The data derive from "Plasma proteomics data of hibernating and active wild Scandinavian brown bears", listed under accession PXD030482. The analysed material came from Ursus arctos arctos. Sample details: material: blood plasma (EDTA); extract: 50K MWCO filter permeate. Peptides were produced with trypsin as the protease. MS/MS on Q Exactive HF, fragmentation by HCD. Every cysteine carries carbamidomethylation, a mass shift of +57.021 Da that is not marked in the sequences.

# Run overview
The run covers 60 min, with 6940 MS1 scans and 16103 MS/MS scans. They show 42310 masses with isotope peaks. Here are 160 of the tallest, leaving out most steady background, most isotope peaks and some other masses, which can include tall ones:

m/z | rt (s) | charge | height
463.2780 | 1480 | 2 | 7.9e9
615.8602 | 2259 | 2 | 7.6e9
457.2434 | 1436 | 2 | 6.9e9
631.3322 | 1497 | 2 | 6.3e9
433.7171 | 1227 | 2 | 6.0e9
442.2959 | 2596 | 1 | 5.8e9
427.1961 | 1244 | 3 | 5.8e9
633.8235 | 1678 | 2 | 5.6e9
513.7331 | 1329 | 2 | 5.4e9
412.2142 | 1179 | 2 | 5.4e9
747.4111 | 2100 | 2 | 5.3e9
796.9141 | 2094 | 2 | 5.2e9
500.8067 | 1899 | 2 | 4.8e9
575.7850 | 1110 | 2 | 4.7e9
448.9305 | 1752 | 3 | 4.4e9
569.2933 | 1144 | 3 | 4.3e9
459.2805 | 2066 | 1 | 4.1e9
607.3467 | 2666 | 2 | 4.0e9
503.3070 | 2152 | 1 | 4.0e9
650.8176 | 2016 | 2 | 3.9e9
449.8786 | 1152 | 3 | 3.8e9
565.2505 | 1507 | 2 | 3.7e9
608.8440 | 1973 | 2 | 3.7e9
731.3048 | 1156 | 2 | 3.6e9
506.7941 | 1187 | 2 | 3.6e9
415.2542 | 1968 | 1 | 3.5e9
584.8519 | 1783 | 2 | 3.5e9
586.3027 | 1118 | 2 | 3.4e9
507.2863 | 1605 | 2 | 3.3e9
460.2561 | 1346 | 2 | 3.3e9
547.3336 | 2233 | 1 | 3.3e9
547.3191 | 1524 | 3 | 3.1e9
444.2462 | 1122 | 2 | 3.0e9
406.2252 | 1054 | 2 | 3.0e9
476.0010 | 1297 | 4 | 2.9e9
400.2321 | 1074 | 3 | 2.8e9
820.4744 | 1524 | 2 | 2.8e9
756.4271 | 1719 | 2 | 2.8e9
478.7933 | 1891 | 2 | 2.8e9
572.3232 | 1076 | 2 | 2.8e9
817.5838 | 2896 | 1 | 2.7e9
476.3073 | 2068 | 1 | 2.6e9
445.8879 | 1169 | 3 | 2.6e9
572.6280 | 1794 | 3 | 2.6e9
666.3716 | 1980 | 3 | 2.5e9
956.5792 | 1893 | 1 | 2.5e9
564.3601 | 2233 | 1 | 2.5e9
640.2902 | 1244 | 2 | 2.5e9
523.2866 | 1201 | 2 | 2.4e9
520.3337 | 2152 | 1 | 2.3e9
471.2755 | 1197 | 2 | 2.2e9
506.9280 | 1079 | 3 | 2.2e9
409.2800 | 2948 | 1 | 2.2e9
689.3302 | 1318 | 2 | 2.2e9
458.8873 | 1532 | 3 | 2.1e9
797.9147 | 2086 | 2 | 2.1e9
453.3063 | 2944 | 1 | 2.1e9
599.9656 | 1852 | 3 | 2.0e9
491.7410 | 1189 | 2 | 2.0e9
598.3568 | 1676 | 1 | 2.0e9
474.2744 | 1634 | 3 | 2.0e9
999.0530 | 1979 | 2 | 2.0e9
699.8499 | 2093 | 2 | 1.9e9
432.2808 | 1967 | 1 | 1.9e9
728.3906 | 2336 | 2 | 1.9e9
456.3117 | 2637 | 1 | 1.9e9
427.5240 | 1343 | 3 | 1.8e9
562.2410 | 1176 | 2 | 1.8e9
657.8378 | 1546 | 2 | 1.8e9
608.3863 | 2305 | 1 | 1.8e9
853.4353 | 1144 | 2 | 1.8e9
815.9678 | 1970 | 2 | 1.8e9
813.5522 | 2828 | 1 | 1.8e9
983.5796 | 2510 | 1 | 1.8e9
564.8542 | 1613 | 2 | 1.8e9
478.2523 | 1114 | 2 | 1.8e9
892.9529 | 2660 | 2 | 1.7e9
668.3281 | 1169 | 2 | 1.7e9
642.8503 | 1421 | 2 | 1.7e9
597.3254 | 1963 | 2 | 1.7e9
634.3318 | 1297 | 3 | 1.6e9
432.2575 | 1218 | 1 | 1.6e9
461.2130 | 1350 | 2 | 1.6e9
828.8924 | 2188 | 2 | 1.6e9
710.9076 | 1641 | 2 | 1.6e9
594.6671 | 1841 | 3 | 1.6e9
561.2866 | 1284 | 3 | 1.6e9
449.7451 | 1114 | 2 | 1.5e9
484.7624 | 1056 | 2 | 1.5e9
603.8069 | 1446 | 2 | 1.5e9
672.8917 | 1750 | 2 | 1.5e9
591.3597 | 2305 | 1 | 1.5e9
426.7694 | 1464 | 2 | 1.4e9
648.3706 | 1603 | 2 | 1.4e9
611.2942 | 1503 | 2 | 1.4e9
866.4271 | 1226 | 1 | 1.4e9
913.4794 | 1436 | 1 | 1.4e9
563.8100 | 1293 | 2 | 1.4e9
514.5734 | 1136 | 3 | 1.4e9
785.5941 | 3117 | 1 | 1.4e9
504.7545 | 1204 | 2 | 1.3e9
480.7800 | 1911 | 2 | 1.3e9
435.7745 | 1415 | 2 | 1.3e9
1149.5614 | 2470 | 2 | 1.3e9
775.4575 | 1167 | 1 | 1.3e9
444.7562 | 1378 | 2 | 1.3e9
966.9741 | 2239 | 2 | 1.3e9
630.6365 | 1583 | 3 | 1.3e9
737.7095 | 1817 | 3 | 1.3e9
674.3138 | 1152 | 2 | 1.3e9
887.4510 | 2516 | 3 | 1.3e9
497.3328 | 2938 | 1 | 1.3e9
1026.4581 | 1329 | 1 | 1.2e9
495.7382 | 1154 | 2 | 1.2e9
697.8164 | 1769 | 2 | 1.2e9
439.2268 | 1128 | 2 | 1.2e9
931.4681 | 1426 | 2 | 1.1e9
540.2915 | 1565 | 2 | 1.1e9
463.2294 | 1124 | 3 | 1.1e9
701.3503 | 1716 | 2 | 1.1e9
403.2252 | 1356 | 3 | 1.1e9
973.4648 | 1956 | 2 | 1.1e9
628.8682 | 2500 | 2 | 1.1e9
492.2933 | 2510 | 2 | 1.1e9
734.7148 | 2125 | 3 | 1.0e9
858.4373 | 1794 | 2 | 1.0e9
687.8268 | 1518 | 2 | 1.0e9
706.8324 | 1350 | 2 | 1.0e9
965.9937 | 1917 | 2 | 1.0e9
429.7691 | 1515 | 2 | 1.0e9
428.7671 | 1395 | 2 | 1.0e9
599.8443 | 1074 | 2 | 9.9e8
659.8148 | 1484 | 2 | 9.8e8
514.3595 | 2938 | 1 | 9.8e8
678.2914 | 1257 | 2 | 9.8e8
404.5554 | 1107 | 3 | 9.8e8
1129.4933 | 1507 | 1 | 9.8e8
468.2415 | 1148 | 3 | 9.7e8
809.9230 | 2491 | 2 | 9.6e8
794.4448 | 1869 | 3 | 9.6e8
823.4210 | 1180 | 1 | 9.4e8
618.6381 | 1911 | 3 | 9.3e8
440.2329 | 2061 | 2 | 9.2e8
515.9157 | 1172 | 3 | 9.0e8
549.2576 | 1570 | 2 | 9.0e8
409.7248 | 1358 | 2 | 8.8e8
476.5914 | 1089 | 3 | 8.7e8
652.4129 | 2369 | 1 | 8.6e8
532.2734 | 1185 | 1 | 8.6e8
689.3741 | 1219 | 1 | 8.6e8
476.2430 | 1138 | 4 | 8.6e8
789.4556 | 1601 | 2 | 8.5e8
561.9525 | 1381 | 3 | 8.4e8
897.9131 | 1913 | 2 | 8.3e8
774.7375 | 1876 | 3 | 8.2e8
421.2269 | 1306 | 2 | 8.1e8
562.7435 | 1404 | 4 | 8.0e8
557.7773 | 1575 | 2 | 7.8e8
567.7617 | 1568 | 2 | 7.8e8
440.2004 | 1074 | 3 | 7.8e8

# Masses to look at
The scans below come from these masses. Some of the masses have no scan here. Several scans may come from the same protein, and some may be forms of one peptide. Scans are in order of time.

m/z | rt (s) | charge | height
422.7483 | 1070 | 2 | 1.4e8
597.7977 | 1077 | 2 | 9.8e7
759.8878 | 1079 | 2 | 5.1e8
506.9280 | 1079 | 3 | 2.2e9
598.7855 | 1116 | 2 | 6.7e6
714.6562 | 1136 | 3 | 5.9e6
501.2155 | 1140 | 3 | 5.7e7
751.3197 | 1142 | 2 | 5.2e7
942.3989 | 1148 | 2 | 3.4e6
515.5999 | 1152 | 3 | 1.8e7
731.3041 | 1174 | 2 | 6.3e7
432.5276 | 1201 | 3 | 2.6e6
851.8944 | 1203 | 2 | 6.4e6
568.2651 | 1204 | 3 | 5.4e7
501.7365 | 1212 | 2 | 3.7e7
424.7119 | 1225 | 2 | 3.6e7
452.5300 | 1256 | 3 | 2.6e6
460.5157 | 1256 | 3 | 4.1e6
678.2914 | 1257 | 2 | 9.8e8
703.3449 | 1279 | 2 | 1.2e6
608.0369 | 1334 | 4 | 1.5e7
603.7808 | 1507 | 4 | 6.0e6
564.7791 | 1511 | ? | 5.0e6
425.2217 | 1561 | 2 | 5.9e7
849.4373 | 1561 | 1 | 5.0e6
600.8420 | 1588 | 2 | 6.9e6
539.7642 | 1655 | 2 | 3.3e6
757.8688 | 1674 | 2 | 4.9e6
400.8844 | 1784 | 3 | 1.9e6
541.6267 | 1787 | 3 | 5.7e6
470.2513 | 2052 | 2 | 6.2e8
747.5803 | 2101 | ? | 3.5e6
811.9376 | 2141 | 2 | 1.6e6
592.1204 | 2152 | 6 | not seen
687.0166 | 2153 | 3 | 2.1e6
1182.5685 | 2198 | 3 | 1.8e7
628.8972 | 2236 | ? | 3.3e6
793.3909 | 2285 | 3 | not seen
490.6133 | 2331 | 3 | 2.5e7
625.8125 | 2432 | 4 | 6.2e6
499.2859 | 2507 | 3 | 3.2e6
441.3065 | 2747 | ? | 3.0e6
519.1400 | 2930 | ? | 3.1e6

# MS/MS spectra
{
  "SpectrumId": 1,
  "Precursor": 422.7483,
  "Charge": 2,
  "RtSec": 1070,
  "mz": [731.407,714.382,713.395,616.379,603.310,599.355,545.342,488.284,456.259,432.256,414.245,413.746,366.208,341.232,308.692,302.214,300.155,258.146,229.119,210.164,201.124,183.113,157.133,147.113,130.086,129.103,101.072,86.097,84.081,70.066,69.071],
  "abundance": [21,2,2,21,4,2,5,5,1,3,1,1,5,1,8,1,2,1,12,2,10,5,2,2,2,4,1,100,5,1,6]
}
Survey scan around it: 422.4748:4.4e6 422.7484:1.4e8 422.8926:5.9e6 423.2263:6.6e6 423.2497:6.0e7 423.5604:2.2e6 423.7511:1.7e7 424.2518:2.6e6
Peptide candidates: {"IDALREK": 0.90, "LDALREK": 0.10}
Leucine and isoleucine cannot be told apart here.
Protein: Albumin (ALB, A0A384C9B0, Ursus maritimus)
Fragment assignments, taking the likeliest candidate:
84.081,K-NH3 immonium
86.097,L/I immonium
129.103,y1-H2O
130.086,y1-NH3
147.113,y1
201.124,a2
229.119,b2
258.146,y2-H2O
300.155,b3
308.692,y5^2
341.232,int(ALR)
366.208,y6^2
413.746,precursor-H2O^2
414.245,y3-H2O
432.256,y3
456.259,int(DALR)
545.342,y4
599.355,y5-NH3
616.379,y5
713.395,y6-H2O
714.382,y6-NH3
731.407,y6

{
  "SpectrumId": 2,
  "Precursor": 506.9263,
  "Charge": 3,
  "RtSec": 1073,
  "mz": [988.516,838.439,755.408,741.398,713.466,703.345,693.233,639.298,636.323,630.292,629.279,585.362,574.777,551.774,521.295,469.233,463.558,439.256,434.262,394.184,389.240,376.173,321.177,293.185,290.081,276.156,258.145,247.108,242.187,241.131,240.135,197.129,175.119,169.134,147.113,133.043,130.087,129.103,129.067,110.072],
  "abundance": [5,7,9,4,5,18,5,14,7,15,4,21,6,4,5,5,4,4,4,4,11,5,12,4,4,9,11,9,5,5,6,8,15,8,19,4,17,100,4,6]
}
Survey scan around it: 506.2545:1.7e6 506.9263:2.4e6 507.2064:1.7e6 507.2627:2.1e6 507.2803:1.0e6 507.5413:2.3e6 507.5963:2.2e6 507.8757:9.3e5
Peptide candidates: {"LKECCDKPVLEK": 0.99}
Protein: Albumin (ALB, A0A384C9B0, Ursus maritimus)
Fragment assignments:
129.103,y1-H2O
130.087,y1-NH3
133.043,C(cam) immonium
147.113,y1
242.187,b2
258.145,y2-H2O
276.156,y2
293.185,y5^2
389.240,y3
439.256,int(PVLE)
469.233,y11^3
574.777,y9^2
585.362,y5
630.292,y10-H2O^2
639.298,y10^2
703.345,y11^2
988.516,y8

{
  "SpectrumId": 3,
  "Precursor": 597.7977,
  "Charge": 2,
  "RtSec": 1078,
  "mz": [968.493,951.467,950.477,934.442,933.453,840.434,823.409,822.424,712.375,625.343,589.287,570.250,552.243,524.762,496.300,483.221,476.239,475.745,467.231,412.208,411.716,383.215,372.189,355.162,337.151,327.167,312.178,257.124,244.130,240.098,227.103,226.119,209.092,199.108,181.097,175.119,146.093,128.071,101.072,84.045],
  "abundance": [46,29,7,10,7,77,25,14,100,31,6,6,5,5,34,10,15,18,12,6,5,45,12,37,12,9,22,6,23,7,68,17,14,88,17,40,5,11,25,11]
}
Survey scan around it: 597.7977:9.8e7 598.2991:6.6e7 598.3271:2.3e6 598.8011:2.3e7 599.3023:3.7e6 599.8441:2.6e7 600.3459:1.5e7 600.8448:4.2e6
Peptide candidates: {"(+26)-EAQQSEIAHR": 0.90}
Protein: Albumin (ALB, A0A384C9B0, Ursus maritimus)
Fragment assignments:
84.045,E-H2O immonium
101.072,Q immonium
128.071,a1
175.119,y1
199.108,a2
209.092,b2-H2O
227.103,b2
257.124,int(QQ)
312.178,y2
327.167,a3
337.151,b3-H2O
355.162,b3
383.215,y3
411.716,y7-H2O^2
412.208,y7-NH3^2
475.745,y8-H2O^2
476.239,y8-NH3^2
483.221,b4
496.300,y4
552.243,b5-H2O
570.250,b5
589.287,precursor-NH3^2
625.343,y5
712.375,y6
822.424,y7-H2O
823.409,y7-NH3
840.434,y7
950.477,y8-H2O
951.467,y8-NH3
968.493,y8

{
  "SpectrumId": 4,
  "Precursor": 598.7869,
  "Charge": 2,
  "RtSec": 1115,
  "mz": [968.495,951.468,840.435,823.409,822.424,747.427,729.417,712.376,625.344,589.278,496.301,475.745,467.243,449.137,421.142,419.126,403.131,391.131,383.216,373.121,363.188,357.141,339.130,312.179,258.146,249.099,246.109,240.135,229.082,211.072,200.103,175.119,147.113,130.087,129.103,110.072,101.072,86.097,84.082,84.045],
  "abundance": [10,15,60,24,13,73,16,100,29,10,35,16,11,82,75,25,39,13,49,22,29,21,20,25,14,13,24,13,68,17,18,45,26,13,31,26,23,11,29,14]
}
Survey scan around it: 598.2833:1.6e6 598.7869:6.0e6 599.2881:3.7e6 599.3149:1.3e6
Against scan 3, this peptide measures about 1.98 Da heavier. The peaks in common include that scan's y1, y2, y3, y4, y5, y6, y7 and y8. Moved by the same mass: that scan's b2 to 229.082, b3 to 357.141.
Peptide candidates: {"(fo)-EAQQSEIAHR": 0.65}
Protein: Albumin (ALB, A0A384C9B0, Ursus maritimus), if the peptide is right
Fragment assignments:
84.045,E-H2O immonium
86.097,L/I immonium
101.072,Q immonium
110.072,H immonium
175.119,y1
200.103,int(AQ)
211.072,b2-H2O
229.082,b2
312.179,y2
339.130,b3-H2O
357.141,b3
383.216,y3
475.745,y8-H2O^2
496.301,y4
625.344,y5
712.376,y6
822.424,y7-H2O
823.409,y7-NH3
840.435,y7
951.468,y8-NH3
968.495,y8

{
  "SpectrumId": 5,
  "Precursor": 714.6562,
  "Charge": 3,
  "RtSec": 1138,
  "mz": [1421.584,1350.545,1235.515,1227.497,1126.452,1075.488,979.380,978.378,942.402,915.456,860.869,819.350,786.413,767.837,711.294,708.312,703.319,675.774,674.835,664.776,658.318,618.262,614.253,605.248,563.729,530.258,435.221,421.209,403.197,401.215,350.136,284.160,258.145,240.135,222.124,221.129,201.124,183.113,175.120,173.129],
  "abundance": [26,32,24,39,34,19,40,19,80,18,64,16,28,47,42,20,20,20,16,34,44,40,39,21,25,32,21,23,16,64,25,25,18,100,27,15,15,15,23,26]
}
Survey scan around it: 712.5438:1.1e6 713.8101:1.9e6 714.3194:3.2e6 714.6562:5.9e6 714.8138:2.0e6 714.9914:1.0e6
Peptide candidates: {"EKYGELADCCEKQEPER at M+1": 0.90}
Protein: Albumin (ALB, A0A384C9B0, Ursus maritimus)
Fragment assignments:
175.120,y1
240.135,b2-H2O
258.145,b2
350.136,int(YGE)
401.215,y3
403.197,b3-H2O
421.209,b3
530.258,y4
618.262,y9^2
658.318,y5
675.774,y10^2
708.312,precursor-H2O^3
711.294,y11^2
767.837,y12^2
786.413,y6
860.869,y14^2
915.456,y7
942.402,y15^2
1075.488,y8
1235.515,y9
1350.545,y10
1421.584,y11

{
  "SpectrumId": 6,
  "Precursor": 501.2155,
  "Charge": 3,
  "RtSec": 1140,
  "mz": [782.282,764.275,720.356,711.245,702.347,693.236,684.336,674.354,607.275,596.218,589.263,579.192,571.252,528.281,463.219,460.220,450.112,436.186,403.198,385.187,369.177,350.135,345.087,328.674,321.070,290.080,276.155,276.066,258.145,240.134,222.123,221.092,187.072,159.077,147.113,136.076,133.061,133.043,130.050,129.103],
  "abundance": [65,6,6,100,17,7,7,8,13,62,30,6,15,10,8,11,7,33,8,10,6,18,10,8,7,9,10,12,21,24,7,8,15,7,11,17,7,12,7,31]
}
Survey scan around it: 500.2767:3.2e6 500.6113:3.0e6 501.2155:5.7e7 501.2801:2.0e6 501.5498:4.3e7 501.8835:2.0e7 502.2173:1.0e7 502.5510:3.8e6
Peptide candidates: {"EKYGELADCCEK": 0.99}
Protein: Albumin (ALB, A0A384C9B0, Ursus maritimus)
Fragment assignments:
129.103,y1-H2O
133.043,C(cam) immonium
136.076,Y immonium
147.113,y1
159.077,int(GE-CO)
187.072,int(GE)
221.092,int(YG)
240.134,b2-H2O
258.145,b2
276.066,int(DC)
276.155,y2
290.080,int(CE)
321.070,int(CC)
350.135,int(YGE)
403.198,b3-H2O
436.186,y3
450.112,int(CCE)
460.220,b4-H2O
463.219,int(YGEL)
579.192,y4-NH3
589.263,b5-H2O
596.218,y4
607.275,b5
693.236,y5-H2O
702.347,b6-H2O
711.245,y5
720.356,b6
764.275,y6-H2O
782.282,y6

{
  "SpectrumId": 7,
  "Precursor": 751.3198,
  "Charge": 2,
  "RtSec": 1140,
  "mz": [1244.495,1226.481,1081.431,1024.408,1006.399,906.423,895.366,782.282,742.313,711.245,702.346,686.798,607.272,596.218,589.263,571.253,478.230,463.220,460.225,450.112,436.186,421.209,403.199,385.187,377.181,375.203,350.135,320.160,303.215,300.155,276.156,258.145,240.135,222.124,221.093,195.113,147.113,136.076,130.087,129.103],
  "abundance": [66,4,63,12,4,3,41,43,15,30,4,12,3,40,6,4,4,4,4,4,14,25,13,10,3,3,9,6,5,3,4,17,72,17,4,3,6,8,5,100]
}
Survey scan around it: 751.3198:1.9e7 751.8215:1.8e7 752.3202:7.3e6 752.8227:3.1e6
Same neutral mass as scan 6, in a different charge state and at about the same time. The peaks in common include scan 6's b2, b5, y1, y2, y3, y4, y5 and y6.
Peptide candidates: {"EKYGELADCCEK": 0.99}
Protein: Albumin (ALB, A0A384C9B0, Ursus maritimus)
Fragment assignments:
129.103,y1-H2O
130.087,y1-NH3
136.076,Y immonium
147.113,y1
221.093,int(YG)
240.135,b2-H2O
258.145,b2
276.156,y2
300.155,int(GEL)
350.135,int(YGE)
403.199,b3-H2O
421.209,b3
436.186,y3
450.112,int(CCE)
460.225,b4-H2O
463.220,int(YGEL)
478.230,b4
589.263,b5-H2O
596.218,y4
607.272,b5
686.798,y11^2
702.346,b6-H2O
711.245,y5
742.313,precursor-H2O^2
782.282,y6
895.366,y7
906.423,b8
1006.399,y8-H2O
1024.408,y8
1081.431,y9
1226.481,b10
1244.495,y10

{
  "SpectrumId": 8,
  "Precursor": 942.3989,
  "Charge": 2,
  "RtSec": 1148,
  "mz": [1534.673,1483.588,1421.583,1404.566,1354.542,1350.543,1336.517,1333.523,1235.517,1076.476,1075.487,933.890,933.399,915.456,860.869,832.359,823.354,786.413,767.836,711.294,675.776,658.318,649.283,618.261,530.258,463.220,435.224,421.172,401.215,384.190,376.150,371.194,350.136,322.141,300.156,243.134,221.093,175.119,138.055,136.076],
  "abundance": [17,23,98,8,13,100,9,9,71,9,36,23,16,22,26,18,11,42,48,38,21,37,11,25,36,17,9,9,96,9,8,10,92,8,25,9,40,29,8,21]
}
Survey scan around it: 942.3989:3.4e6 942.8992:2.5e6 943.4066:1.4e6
Peptide candidates: {"YGELADCCEKQEPER": 0.99}
Protein: Albumin (ALB, A0A384C9B0, Ursus maritimus)
Fragment assignments:
136.076,Y immonium
175.119,y1
221.093,b2
243.134,int(EL)
300.156,int(GEL)
322.141,a3
350.136,b3
371.194,int(GELA)
384.190,y3-NH3
401.215,y3
435.224,a4
463.220,b4
530.258,y4
618.261,y9^2
649.283,b6
658.318,y5
675.776,y10^2
711.294,y11^2
767.836,y12^2
786.413,y6
823.354,y13-H2O^2
832.359,y13^2
860.869,y14^2
915.456,y7
933.399,precursor-H2O^2
933.890,precursor-NH3^2
1075.487,y8
1235.517,y9
1333.523,y10-NH3
1350.543,y10
1354.542,b11
1404.566,y11-NH3
1421.583,y11
1483.588,b12
1534.673,y12

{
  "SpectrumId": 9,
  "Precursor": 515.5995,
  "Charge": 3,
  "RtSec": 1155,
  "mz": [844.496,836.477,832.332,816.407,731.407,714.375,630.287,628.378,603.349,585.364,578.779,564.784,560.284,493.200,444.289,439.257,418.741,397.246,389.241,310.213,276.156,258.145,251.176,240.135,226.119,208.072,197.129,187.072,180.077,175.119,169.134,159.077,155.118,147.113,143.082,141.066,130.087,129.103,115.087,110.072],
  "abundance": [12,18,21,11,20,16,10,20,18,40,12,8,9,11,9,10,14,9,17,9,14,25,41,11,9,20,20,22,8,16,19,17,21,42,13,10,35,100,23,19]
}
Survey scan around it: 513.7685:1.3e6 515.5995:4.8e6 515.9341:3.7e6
Relative to scan 2, the neutral mass is about 26.02 Da heavier. The peaks in common include scan 2's y1, y2, y3 and y5.
Peptide candidates: {"(+26)-LKECCDKPVLEK": 0.90}
Protein: Albumin (ALB, A0A384C9B0, Ursus maritimus)
Fragment assignments:
129.103,y1-H2O
130.087,y1-NH3
147.113,y1
251.176,b2-NH3
258.145,y2-H2O
276.156,y2
310.213,int(PVL)
389.241,y3
397.246,b3
439.257,int(PVLE)
578.779,b9^2
585.364,y5
630.287,y10-H2O^2
832.332,b6

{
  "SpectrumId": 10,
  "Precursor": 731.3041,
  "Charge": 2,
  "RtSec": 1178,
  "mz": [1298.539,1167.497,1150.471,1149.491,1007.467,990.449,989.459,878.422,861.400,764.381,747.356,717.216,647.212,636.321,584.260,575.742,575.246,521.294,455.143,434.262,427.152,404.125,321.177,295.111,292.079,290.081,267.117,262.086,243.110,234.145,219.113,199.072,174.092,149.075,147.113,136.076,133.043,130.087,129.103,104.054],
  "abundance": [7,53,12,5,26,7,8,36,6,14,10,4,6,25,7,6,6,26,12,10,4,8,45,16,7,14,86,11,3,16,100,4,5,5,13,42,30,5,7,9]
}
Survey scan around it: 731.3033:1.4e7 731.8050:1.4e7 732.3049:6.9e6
Peptide candidates: {"YMCENQDSISSK": 0.99}
Protein: Albumin (ALB, A0A384C9B0, Ursus maritimus)
Fragment assignments:
104.054,M immonium
129.103,y1-H2O
130.087,y1-NH3
133.043,C(cam) immonium
136.076,Y immonium
147.113,y1
234.145,y2
243.110,int(NQ)
262.086,int(CE-CO)
267.117,a2
290.081,int(CE)
292.079,int(MC)
295.111,b2
321.177,y3
404.125,int(CEN)
427.152,a3
434.262,y4
455.143,b3
521.294,y5
575.246,y10-H2O^2
575.742,y10-NH3^2
636.321,y6
747.356,y7-NH3
764.381,y7
861.400,y8-NH3
878.422,y8
989.459,y9-H2O
1007.467,y9
1149.491,y10-H2O
1150.471,y10-NH3
1167.497,y10
1298.539,y11

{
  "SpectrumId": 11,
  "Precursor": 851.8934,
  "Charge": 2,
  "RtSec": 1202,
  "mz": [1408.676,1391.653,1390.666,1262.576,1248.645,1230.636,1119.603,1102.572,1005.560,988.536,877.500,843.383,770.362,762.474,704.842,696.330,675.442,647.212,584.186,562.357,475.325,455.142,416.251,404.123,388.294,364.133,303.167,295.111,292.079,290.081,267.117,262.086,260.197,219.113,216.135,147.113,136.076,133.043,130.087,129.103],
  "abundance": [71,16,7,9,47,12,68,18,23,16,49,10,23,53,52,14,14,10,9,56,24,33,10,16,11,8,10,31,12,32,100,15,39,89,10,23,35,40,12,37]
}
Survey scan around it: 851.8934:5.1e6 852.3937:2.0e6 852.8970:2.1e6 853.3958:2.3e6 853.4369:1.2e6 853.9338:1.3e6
Against scan 10, this peptide measures about 241.18 Da heavier. The peaks in common include that scan's b2, b3 and y1. Shifted by that mass: that scan's y2 to 475.325 (y4 here), y3 to 562.357 (y5 here), y4 to 675.442 (y6 here), y5 to 762.474 (y7 here), y6 to 877.500 (y8 here).
Peptide candidates: {"YMCENQDSISSKLK": 0.99}
Protein: Albumin (ALB, A0A384C9B0, Ursus maritimus)
Fragment assignments:
129.103,y1-H2O
130.087,y1-NH3
133.043,C(cam) immonium
136.076,Y immonium
147.113,y1
216.135,int(SK)
260.197,y2
262.086,int(CE-CO)
267.117,a2
290.081,int(CE)
292.079,int(MC)
295.111,b2
303.167,int(SSK)
388.294,y3
404.123,int(CEN)
416.251,int(ISSK)
455.142,b3
475.325,y4
562.357,y5
584.186,b4
675.442,y6
696.330,y12-NH3^2
704.842,y12^2
762.474,y7
770.362,y13^2
843.383,precursor-NH3^2
877.500,y8
988.536,y9-NH3
1005.560,y9
1102.572,y10-NH3
1119.603,y10
1230.636,y11-H2O
1248.645,y11
1390.666,y12-H2O
1391.653,y12-NH3
1408.676,y12

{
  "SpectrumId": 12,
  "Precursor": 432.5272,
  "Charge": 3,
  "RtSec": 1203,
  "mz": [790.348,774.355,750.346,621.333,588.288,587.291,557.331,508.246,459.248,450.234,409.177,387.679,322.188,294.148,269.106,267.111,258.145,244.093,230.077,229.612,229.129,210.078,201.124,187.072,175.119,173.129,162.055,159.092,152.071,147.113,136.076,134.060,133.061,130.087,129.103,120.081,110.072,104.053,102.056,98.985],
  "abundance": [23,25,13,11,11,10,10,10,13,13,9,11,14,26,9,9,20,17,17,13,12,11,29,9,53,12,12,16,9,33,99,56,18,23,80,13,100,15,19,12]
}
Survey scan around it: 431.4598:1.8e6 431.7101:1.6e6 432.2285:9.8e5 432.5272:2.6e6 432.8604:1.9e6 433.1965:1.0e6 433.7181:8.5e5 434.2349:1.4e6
Peptide candidates: none found

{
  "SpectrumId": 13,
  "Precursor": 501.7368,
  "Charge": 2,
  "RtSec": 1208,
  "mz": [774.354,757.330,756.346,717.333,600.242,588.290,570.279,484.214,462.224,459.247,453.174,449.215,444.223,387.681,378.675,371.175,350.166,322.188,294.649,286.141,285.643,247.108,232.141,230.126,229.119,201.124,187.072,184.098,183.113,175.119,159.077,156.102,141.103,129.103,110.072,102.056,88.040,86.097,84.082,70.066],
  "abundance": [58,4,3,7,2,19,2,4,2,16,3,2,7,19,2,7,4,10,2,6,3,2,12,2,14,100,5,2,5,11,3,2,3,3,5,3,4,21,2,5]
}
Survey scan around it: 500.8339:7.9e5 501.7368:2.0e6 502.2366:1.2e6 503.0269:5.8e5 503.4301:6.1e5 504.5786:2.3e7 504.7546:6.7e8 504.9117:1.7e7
Peptide candidates: {"DLGEEHFR": 0.99}
Protein: Albumin (ALB, A0A384C9B0, Ursus maritimus)
Fragment assignments:
86.097,L/I immonium
88.040,a1
102.056,E immonium
110.072,H immonium
159.077,int(GE-CO)
175.119,y1
187.072,int(GE)
201.124,a2
229.119,b2
285.643,y4-H2O^2
286.141,b3
294.649,y4^2
322.188,y2
350.166,y5-H2O^2
378.675,y6-H2O^2
387.681,y6^2
444.223,y7^2
453.174,int(GEEH)
459.247,y3
570.279,y4-H2O
588.290,y4
717.333,y5
756.346,y6-H2O
757.330,y6-NH3
774.354,y6

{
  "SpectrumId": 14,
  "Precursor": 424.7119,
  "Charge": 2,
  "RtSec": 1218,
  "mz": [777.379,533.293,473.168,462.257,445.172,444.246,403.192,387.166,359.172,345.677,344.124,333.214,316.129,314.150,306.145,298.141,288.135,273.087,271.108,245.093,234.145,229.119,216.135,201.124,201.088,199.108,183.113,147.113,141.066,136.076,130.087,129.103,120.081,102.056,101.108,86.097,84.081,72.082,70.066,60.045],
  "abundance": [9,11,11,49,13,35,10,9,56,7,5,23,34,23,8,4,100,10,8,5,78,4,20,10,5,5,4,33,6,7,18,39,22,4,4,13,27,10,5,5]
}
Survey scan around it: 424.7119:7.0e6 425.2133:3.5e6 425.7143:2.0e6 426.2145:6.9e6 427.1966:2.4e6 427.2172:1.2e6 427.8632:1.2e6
Peptide candidates: {"AD(-h2o)FAEVSK": 0.85}
Protein: Albumin (ALB, A0A384C9B0, Ursus maritimus)
Fragment assignments:
60.045,S immonium
72.082,V immonium
84.081,K-NH3 immonium
101.108,K immonium
102.056,E immonium
120.081,F immonium
129.103,y1-H2O
130.087,y1-NH3
141.066,a2
147.113,y1
201.088,int(AE)
201.124,int(EV-CO)
216.135,y2-H2O
229.119,int(EV)
234.145,y2
245.093,int(D(-h2o)F)
288.135,a3
316.129,b3
333.214,y3
359.172,a4
387.166,b4
444.246,y4-H2O
445.172,int(D(-h2o)FAE)
462.257,y4
533.293,y5
777.379,y7

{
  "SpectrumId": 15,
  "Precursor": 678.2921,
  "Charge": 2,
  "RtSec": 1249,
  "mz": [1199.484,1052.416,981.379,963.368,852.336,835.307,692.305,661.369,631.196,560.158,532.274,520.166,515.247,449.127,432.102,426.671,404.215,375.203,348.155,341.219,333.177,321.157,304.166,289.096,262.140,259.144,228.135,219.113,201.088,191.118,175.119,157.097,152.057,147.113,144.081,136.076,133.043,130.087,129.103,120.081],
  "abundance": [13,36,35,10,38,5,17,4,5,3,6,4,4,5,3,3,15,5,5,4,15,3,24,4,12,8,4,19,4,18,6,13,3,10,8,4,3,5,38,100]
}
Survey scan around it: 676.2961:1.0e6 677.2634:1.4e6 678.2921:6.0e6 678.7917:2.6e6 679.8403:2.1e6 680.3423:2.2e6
Peptide candidates: {"GVFAECCQAADK": 0.99}
Protein: Albumin (ALB, A0A384C9B0, Ursus maritimus)
Fragment assignments:
120.081,F immonium
129.103,a2
130.087,y1-NH3
133.043,C(cam) immonium
147.113,y1
157.097,b2
191.118,int(FA-CO)
201.088,int(AE)
219.113,int(FA)
262.140,y2
289.096,int(CQ)
304.166,b3
333.177,y3
348.155,int(FAE)
375.203,b4
404.215,y4
426.671,y7^2
449.127,int(CCQ)
515.247,y5-NH3
520.166,int(CCQA)
532.274,y5
692.305,y6
835.307,y7-NH3
852.336,y7
963.368,y8-H2O
981.379,y8
1052.416,y9
1199.484,y10

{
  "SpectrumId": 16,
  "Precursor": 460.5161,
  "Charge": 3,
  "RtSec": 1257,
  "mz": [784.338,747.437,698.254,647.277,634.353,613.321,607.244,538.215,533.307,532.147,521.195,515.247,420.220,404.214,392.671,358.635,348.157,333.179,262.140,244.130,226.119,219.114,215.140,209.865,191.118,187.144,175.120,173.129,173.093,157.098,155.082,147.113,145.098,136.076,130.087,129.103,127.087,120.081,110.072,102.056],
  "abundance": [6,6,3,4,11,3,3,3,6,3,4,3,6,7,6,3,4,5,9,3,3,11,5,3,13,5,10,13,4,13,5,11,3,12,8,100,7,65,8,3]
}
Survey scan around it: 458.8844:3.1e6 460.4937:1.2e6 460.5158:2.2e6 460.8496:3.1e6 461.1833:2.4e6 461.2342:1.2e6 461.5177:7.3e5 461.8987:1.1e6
Peptide candidates: {"GVFAECCQAADK, carrying an aluminium ion in place of three protons (+23.958 Da) at an undetermined site": 0.40}
Protein: Albumin (ALB, A0A384C9B0, Ursus maritimus), if the peptide is right
Fragment assignments:
120.081,F immonium
129.103,a2
130.087,y1-NH3
147.113,y1
157.098,b2
191.118,int(FA-CO)
219.114,int(FA)
244.130,y2-H2O
262.140,y2
333.179,y3
404.214,y4
515.247,y5-NH3
532.147,int(FAE(al)C)

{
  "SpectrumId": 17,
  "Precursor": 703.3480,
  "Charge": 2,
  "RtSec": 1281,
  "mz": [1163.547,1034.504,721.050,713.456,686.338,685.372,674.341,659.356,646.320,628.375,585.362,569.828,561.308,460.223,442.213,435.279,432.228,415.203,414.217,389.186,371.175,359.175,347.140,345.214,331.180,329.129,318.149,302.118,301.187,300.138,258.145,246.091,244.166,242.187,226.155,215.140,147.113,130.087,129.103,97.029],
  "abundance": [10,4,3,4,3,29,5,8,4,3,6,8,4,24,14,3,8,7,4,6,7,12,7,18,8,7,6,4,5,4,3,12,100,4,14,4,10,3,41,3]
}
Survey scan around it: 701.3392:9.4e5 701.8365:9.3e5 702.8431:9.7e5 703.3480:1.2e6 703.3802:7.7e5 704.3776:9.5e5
Against scan 9, the neutral mass is about 139.10 Da lighter. Recurring here: that scan's y1 and y5. Shifted by that mass: scan 9's b3 to 258.145 (b2 here).
Peptide candidates: {"KECCDKPVLEK": 0.75}
Protein: Albumin (ALB, A0A384C9B0, Ursus maritimus), if the peptide is right
Fragment assignments:
129.103,y1-H2O
130.087,y1-NH3
147.113,y1
258.145,b2
585.362,y5
713.456,y6

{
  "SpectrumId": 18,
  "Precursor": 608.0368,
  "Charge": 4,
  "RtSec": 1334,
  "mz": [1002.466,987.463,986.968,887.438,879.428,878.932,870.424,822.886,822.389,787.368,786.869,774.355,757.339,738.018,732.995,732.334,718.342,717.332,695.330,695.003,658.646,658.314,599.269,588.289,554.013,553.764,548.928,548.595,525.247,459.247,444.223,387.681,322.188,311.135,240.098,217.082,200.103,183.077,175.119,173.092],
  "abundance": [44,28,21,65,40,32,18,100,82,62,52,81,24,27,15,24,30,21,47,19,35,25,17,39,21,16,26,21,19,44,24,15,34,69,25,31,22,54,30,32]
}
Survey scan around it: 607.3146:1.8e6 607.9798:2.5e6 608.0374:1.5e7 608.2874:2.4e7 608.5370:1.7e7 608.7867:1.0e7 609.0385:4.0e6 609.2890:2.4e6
Relative to scan 13, this peptide measures about 1426.66 Da heavier. Shared peaks include that scan's y1, y2, y3, y4, y5, y6, y6^2 and y7^2.
Peptide candidates: {"EAQQSEIAHRYNDLGEEHFR": 0.99}
Protein: Albumin (ALB, A0A384C9B0, Ursus maritimus)
Fragment assignments:
173.092,a2
175.119,y1
183.077,b2-H2O
200.103,int(AQ)
217.082,int(SE)
311.135,b3-H2O
322.188,y2
387.681,y6^2
444.223,y7^2
459.247,y3
548.595,y13^3
548.928,y13^3 iso1
588.289,y4
658.314,y16^3
658.646,y16^3 iso1
717.332,y5
718.342,y11^2
774.355,y6
786.869,y12^2
787.368,y12^2 iso1
822.389,y13^2
822.886,y13^2 iso1
878.932,y14^2
879.428,y14^2 iso1
887.438,y7
986.968,y16^2
987.463,y16^2 iso1
1002.466,y8

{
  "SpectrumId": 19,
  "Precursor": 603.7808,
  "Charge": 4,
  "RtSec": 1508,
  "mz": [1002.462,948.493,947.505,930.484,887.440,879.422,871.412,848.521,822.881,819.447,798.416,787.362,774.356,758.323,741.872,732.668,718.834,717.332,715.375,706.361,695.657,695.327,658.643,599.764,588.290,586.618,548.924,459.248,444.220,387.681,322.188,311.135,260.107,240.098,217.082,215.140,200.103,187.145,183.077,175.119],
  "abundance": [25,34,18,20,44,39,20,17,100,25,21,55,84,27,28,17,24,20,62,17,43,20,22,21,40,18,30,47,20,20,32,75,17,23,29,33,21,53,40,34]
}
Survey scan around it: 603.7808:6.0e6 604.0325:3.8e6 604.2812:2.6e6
Peptide candidates: {"EAQQSEIAHRYN(-nh3)DLGEEHFR": 0.25, "EAQQ(-nh3)SEIAHRYNDLGEEHFR": 0.10}
Same sequence; the site is what is uncertain.
Protein: Albumin (ALB, A0A384C9B0, Ursus maritimus), if the peptide is right
Fragment assignments, taking the likeliest candidate:
175.119,y1
183.077,b2-H2O
311.135,b3-H2O
322.188,y2
387.681,y6^2
444.220,y7^2
459.248,y3
588.290,y4
695.327,y17^3
695.657,y17^3 iso1
717.332,y5
774.356,y6
887.440,y7
1002.462,y8

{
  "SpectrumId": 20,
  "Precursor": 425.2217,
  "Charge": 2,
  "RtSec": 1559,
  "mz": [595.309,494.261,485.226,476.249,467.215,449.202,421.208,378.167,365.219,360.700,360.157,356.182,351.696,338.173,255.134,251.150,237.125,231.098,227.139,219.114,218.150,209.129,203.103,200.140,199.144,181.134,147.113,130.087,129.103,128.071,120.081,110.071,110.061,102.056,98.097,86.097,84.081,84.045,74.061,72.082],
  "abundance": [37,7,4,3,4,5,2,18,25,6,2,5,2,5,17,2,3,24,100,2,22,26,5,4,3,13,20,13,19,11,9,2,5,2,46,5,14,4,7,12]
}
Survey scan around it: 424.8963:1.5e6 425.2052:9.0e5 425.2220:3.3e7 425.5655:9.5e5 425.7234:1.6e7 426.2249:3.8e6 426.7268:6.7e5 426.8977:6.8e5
Peptide candidates: {"(+26)-EVTEFAK": 0.85}
Protein: Albumin (ALB, A0A384C9B0, Ursus maritimus)
Fragment assignments:
72.082,V immonium
74.061,T immonium
84.045,E-H2O immonium
84.081,K-NH3 immonium
102.056,E immonium
120.081,F immonium
128.071,a1
129.103,y1-H2O
130.087,y1-NH3
147.113,y1
200.140,y2-H2O
203.103,int(TE-CO)
218.150,y2
219.114,int(FA)
227.139,a2
231.098,int(TE)
237.125,b2-H2O
255.134,b2
338.173,b3-H2O
356.182,b3
360.157,int(TEF-H2O)
365.219,y3
378.167,int(TEF)
449.202,int(TEFA)
467.215,b4-H2O
476.249,y4-H2O
485.226,b4
494.261,y4
595.309,y5

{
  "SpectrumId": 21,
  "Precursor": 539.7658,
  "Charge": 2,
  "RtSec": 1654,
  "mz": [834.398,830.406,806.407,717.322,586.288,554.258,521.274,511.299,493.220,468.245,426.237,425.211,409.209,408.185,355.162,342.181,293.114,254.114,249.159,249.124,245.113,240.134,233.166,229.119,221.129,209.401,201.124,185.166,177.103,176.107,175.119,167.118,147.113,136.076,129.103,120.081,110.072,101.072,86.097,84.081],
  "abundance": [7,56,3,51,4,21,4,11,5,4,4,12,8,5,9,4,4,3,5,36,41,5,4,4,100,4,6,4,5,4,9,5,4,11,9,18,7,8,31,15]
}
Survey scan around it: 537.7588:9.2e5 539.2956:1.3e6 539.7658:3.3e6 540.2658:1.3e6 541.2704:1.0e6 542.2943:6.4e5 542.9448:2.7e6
Peptide candidates: {"TFLYEYSR": 0.99}
Protein: Albumin (ALB, A0A384C9B0, Ursus maritimus)
Fragment assignments:
86.097,L/I immonium
120.081,F immonium
136.076,Y immonium
175.119,y1
221.129,a2
249.124,b2
293.114,int(YE)
408.185,y3-NH3
425.211,y3
554.258,y4
717.322,y5
830.406,y6

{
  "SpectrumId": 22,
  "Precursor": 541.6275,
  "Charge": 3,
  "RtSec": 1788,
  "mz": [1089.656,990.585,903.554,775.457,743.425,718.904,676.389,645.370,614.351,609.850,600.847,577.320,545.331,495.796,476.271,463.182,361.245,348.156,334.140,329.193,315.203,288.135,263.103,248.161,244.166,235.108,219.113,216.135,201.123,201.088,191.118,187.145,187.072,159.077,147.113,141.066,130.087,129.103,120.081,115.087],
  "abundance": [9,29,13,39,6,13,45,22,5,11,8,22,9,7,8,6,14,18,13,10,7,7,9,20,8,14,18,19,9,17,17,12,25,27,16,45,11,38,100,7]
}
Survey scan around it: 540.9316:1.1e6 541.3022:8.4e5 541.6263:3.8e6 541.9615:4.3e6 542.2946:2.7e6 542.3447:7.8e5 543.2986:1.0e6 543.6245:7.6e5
Peptide candidates: {"ADFAEVSKVVTDLTK": 0.99}
Protein: Albumin (ALB, A0A384C9B0, Ursus maritimus)
Fragment assignments:
120.081,F immonium
129.103,y1-H2O
130.087,y1-NH3
147.113,y1
159.077,a2
187.072,b2
191.118,int(FA-CO)
201.088,int(AE)
201.123,int(VT)
216.135,int(SK)
219.113,int(FA)
235.108,int(DF-CO)
248.161,y2
263.103,int(DF)
315.203,int(VSK)
334.140,b3
348.156,int(FAE)
361.245,y3
463.182,int(DFAE)
476.271,y4
495.796,y9^2
545.331,y10^2
577.320,y5
600.847,y11-H2O^2
609.850,y11^2
645.370,y12^2
676.389,y6
718.904,y13^2
775.457,y7
903.554,y8
990.585,y9
1089.656,y10

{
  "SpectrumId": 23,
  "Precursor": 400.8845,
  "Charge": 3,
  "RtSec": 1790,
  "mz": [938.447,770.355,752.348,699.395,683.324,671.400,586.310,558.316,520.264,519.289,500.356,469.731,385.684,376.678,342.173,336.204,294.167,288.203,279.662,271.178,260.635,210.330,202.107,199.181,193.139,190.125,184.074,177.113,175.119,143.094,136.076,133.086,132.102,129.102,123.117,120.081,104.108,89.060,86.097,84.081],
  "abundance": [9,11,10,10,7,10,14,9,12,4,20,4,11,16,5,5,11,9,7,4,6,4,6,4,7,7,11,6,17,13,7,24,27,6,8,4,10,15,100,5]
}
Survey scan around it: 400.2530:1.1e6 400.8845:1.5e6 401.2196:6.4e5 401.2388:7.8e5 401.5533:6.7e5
Peptide candidates: {"RHPEYSVSLL": 0.99}
Protein: Albumin (ALB, A0A384C9B0, Ursus maritimus)
Fragment assignments:
86.097,L/I immonium
132.102,y1
136.076,Y immonium
260.635,b4^2
294.167,b2
376.678,b6-H2O^2
385.684,b6^2
469.731,b8-H2O^2
520.264,b4
683.324,b5
752.348,b6-H2O
770.355,b6
938.447,b8-H2O

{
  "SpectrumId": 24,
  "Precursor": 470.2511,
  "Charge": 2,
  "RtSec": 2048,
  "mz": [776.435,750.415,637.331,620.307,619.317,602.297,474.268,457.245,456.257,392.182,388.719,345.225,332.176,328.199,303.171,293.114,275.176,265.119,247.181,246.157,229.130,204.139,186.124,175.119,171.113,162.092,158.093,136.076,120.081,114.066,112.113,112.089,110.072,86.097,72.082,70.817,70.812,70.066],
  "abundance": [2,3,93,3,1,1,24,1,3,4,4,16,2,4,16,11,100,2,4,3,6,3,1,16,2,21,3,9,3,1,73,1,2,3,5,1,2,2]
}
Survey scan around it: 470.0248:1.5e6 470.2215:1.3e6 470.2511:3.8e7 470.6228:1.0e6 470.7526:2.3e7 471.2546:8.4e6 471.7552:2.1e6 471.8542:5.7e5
Peptide candidates: {"(+26)-YLYEVAR": 0.80}
Protein: Albumin (ALB, A0A384C9B0, Ursus maritimus), if the peptide is right
Fragment assignments:
72.082,V immonium
86.097,L/I immonium
136.076,Y immonium
158.093,y1-NH3
162.092,a1
171.113,int(VA)
175.119,y1
229.130,y2-NH3
246.157,y2
265.119,int(YE-CO)
275.176,a2
293.114,int(YE)
303.171,b2
328.199,y3-NH3
345.225,y3
392.182,int(YEV)
456.257,y4-H2O
457.245,y4-NH3
474.268,y4
619.317,y5-H2O
620.307,y5-NH3
637.331,y5
750.415,y6

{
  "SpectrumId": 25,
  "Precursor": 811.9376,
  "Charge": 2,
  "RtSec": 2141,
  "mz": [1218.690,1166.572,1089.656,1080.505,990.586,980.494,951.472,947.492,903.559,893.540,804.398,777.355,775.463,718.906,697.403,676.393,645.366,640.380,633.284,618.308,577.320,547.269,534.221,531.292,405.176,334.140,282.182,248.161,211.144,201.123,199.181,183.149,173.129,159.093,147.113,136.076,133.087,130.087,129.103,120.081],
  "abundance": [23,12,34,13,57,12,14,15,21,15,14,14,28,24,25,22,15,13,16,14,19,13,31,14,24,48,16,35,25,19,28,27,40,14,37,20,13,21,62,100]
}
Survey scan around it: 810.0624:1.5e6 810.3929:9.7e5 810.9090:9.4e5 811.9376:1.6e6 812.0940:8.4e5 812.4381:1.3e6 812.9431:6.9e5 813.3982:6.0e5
The same neutral mass as scan 22, at another charge, but 6 min later. Shared peaks include that scan's y5, y6, y7, y8, y9, y10, y12^2 and y13^2.
Peptide candidates: {"ADFAEVSKVVTDLTK": 0.99}
Protein: Albumin (ALB, A0A384C9B0, Ursus maritimus)
Fragment assignments:
120.081,F immonium
129.103,y1-H2O
130.087,y1-NH3
147.113,y1
173.129,int(VT-CO)
201.123,int(VT)
248.161,y2
334.140,b3
405.176,b4
534.221,b5
577.320,y5
633.284,b6
645.366,y12^2
676.393,y6
718.906,y13^2
775.463,y7
903.559,y8
947.492,b9
990.586,y9
1089.656,y10
1218.690,y11

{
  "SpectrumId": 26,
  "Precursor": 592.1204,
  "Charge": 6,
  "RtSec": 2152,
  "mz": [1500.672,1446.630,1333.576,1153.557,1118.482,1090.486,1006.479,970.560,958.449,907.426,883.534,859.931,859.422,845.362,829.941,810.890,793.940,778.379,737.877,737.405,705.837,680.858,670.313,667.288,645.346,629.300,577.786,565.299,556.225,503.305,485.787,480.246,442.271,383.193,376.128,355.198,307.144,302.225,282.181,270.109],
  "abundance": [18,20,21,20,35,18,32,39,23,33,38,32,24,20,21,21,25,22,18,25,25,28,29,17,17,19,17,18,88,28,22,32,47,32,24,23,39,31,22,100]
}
Peptide candidates: {"SQCLSEVERDELPGDLPPLAADFVEDKEVCK at M+2": 0.90}
Protein: Albumin (ALB, A0A384C9B0, Ursus maritimus)
Fragment assignments:
270.109,int(PGD)
282.181,int(PLA)
307.144,y2
376.128,b3
383.193,int(LPGD)
480.246,int(PGDLP)
565.299,int(PPLAAD)
645.346,y5-H2O
667.288,b11^2
670.313,y11^2
705.837,y12^2
778.379,y6
810.890,y14^2
859.422,y15^2
859.931,y15^2 iso1
907.426,y7
1006.479,y8
1153.557,y9
1333.576,b11
1446.630,b12

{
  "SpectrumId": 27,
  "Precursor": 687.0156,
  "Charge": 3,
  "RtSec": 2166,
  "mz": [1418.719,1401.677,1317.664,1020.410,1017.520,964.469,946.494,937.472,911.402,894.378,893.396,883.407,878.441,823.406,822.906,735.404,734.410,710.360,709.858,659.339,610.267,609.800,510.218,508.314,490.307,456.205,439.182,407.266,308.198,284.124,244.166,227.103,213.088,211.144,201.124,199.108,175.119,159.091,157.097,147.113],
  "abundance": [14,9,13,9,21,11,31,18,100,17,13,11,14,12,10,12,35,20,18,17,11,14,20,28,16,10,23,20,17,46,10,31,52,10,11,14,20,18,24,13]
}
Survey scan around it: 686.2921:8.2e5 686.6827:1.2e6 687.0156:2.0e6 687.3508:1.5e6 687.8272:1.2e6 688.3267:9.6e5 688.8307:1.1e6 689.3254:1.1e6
Peptide candidates: {"HKDDNPGFPPLVTPEPDAL": 0.80}
Protein: Albumin (ALB, A0A384C9B0, Ursus maritimus), if the peptide is right
Fragment assignments:
284.124,int(PDA)
308.198,int(PPL)
407.266,int(PPLV)
439.182,int(PEPD)
456.205,b8^2
508.314,int(PPLVT)
510.218,int(PEPDA)
609.800,b11^2
610.267,b5
659.339,b12^2
709.858,b13^2
710.360,b13^2 iso1
822.906,b15^2
823.406,b15^2 iso1
883.407,a8
893.396,b8-H2O
894.378,b8-NH3
911.402,b8
964.469,b18^2
1317.664,b12
1401.677,b13-NH3
1418.719,b13

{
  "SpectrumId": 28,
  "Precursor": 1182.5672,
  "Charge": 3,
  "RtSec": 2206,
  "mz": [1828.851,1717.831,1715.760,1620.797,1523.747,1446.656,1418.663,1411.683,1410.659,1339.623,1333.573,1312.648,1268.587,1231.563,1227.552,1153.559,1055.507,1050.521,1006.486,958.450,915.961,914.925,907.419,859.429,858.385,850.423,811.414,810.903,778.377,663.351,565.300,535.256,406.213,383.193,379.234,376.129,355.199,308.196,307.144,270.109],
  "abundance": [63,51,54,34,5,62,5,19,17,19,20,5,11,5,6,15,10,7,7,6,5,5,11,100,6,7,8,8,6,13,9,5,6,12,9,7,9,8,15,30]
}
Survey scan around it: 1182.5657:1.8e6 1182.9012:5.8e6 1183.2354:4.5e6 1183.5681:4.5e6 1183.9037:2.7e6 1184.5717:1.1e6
Peptide candidates: {"SQCLSEVERDELPGDLPPLAADFVEDKEVCK": 0.99}
Protein: Albumin (ALB, A0A384C9B0, Ursus maritimus)
Fragment assignments:
270.109,int(PGD)
307.144,y2
308.196,int(LPP)
376.129,b3
379.234,int(PPLA)
383.193,int(LPGD)
406.213,y3
535.256,y4
565.300,int(PPLAAD)
663.351,y5
778.377,y6
810.903,y14^2
850.423,y15-H2O^2
858.385,b15^2
859.429,y15^2
907.419,y7
914.925,b16^2
1006.486,y8
1050.521,y19^2
1153.559,y9
1268.587,y10
1333.573,b11
1339.623,y11
1410.659,y12
1418.663,a12
1446.656,b12
1523.747,y13
1620.797,y14
1715.760,b15
1828.851,b16

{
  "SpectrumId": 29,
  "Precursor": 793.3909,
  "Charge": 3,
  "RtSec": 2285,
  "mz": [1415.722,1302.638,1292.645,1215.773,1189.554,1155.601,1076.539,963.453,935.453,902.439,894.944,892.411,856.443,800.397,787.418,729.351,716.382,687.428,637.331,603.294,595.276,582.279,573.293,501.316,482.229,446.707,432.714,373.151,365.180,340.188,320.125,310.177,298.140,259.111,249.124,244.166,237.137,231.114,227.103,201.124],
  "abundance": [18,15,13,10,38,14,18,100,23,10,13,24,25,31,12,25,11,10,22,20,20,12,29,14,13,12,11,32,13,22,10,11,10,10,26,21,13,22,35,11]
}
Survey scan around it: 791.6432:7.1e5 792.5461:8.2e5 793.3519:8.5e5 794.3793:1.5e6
Peptide candidates: {"(fo)-RHPYFYAPELLYYAQQYK": 0.85}
Protein: Albumin (ALB, A0A384C9B0, Ursus maritimus)
Fragment assignments:
227.103,int(PE)
298.140,int(APE)
310.177,y2
340.188,int(PEL)
365.180,b5^2
446.707,b6^2
482.229,b7^2
582.279,b4
595.276,b9^2
637.331,y5
729.351,b5
800.397,y6
892.411,b6
935.453,a7
963.453,b7
1076.539,y8
1189.554,b9
1302.638,b10
1415.722,b11

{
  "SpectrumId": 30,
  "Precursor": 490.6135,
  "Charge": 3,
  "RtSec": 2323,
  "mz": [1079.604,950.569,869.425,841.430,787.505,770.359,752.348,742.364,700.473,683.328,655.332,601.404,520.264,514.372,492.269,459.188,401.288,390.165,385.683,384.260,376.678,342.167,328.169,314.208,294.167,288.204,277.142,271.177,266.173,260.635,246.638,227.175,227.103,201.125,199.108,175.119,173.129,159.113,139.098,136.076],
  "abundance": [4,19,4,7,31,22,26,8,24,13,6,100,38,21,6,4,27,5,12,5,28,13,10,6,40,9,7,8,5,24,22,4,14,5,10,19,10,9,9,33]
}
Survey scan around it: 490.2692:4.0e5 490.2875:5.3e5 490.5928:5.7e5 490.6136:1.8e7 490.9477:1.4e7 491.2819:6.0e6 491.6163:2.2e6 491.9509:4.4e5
Compared with scan 23, the neutral mass is about 269.19 Da heavier. The peaks in common include scan 23's b2, b4, b4^2, b5, b6 and b6^2. Moved by the same mass: that scan's y1 to 401.288 (y3 here).
Peptide candidates: {"RHPEYSVSLLLR": 0.99}
Protein: Albumin (ALB, A0A384C9B0, Ursus maritimus)
Fragment assignments:
136.076,Y immonium
173.129,int(SL-CO)
175.119,y1
199.108,int(PE-CO)
201.125,int(SL)
227.103,int(PE)
227.175,int(LL)
260.635,b4^2
266.173,a2
271.177,y2-NH3
277.142,b2-NH3
288.204,y2
294.167,b2
314.208,int(SLL)
342.167,b5^2
376.678,b6-H2O^2
384.260,y3-NH3
385.683,b6^2
390.165,int(PEY)
401.288,y3
492.269,a4
514.372,y4
520.264,b4
601.404,y5
655.332,a5
683.328,b5
700.473,y6
742.364,a6
752.348,b6-H2O
770.359,b6
787.505,y7
841.430,a7
869.425,b7
950.569,y8
1079.604,y9

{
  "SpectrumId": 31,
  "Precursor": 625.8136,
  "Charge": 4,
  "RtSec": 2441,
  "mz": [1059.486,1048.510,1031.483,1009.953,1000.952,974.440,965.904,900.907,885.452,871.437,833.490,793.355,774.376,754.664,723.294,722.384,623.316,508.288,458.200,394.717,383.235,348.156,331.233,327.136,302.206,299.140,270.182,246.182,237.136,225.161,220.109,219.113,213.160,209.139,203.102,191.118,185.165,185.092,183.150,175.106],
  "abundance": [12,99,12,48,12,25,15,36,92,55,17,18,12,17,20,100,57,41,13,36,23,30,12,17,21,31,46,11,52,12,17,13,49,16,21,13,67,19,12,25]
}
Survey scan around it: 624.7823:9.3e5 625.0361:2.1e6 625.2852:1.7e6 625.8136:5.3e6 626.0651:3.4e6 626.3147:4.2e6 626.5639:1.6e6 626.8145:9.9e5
Peptide candidates: no confident match

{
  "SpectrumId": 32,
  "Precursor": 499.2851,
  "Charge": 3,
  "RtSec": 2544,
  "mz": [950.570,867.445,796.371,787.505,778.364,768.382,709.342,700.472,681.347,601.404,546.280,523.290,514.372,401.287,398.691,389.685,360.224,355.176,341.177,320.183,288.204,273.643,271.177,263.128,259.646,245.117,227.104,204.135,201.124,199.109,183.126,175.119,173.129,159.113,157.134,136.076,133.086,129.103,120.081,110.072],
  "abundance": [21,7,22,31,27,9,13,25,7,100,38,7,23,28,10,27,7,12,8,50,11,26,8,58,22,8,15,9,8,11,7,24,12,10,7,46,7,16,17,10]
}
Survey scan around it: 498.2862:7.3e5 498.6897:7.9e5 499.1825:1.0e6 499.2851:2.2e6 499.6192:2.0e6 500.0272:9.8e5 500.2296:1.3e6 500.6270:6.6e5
Relative to scan 30, this peptide measures about 26.01 Da heavier. Recurring here: that scan's y1, y2, y3, y4, y5, y6, y7 and y8. Moved by the same mass, divided by the ion's charge: that scan's b2 to 320.183, b4 to 546.280, b4^2 to 273.643, b5 to 709.342, b5^2 to 355.176.
Peptide candidates: {"(+26)-RHPEYSVSLLLR": 0.90}
Protein: Albumin (ALB, A0A384C9B0, Ursus maritimus)
Fragment assignments:
110.072,H immonium
136.076,Y immonium
173.129,int(SL-CO)
175.119,y1
183.126,b1
199.109,int(PE-CO)
201.124,int(SL)
227.104,int(PE)
271.177,y2-NH3
273.643,b4^2
288.204,y2
320.183,b2
355.176,b5^2
389.685,b6-H2O^2
398.691,b6^2
401.287,y3
514.372,y4
546.280,b4
601.404,y5
681.347,a5
700.472,y6
709.342,b5
768.382,a6
778.364,b6-H2O
787.505,y7
796.371,b6
950.570,y8

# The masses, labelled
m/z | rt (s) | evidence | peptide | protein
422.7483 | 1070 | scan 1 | IDALREK | ALB
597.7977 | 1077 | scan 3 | (+26)-EAQQSEIAHR | ALB
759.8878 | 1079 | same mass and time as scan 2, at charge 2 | LKECCDKPVLEK | ALB
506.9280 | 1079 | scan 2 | LKECCDKPVLEK | ALB
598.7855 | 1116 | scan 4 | (fo)-EAQQSEIAHR (uncertain) | ALB, if the peptide is right
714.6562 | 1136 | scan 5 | EKYGELADCCEKQEPER at M+1 | ALB
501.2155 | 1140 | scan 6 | EKYGELADCCEK | ALB
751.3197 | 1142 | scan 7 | EKYGELADCCEK | ALB
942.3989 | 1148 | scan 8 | YGELADCCEKQEPER | ALB
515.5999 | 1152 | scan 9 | (+26)-LKECCDKPVLEK | ALB
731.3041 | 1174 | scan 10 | YMCENQDSISSK | ALB
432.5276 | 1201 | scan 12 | no label | -
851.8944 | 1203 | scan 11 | YMCENQDSISSKLK | ALB
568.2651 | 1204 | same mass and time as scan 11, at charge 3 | YMCENQDSISSKLK | ALB
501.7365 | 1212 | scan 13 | DLGEEHFR | ALB
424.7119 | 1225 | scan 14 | AD(-h2o)FAEVSK | ALB
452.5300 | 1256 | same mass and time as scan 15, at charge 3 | GVFAECCQAADK | ALB
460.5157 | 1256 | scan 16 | GVFAECCQAADK + an aluminium ion in place of three protons (+23.958 Da) (site open) (only a guess) | ALB, if the peptide is right
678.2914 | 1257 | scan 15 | GVFAECCQAADK | ALB
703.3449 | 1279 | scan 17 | KECCDKPVLEK (uncertain) | ALB, if the peptide is right
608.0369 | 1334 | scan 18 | EAQQSEIAHRYNDLGEEHFR | ALB
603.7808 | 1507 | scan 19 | EAQQSEIAHRYN(-nh3)DLGEEHFR (only a guess) | ALB, if the peptide is right
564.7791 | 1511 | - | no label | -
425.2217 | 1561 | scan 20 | (+26)-EVTEFAK | ALB
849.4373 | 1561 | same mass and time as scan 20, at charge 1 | (+26)-EVTEFAK | ALB
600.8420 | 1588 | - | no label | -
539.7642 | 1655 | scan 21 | TFLYEYSR | ALB
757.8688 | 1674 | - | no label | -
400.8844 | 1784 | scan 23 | RHPEYSVSLL | ALB
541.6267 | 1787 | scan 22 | ADFAEVSKVVTDLTK | ALB
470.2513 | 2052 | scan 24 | (+26)-YLYEVAR (uncertain) | ALB, if the peptide is right
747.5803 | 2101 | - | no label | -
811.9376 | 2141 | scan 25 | ADFAEVSKVVTDLTK | ALB
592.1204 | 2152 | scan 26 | SQCLSEVERDELPGDLPPLAADFVEDKEVCK at M+2 | ALB
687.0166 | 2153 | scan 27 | HKDDNPGFPPLVTPEPDAL (uncertain) | ALB, if the peptide is right
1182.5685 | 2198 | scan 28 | SQCLSEVERDELPGDLPPLAADFVEDKEVCK | ALB
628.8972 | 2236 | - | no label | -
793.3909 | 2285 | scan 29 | (fo)-RHPYFYAPELLYYAQQYK | ALB
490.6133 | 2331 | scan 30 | RHPEYSVSLLLR | ALB
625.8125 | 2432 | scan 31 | no label | -
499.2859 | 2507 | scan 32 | (+26)-RHPEYSVSLLLR | ALB
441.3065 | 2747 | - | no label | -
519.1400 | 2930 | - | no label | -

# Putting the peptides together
- Scans 1, 2, 3, 5, 6, 7, 8, 9, 10, 11, 13, 14, 15, 18, 20, 21, 22, 23, 25, 26, 28, 29, 30 and 32: 19 peptides of Albumin (ALB, A0A384C9B0, Ursus maritimus). These scans cover residues 25-44, 69-75, 106-122, 169-198, 206-212, 250-264, 287-341 and 353-372 of its 608 residues. Scans 4, 16, 17, 19, 24 and 27 may belong here too.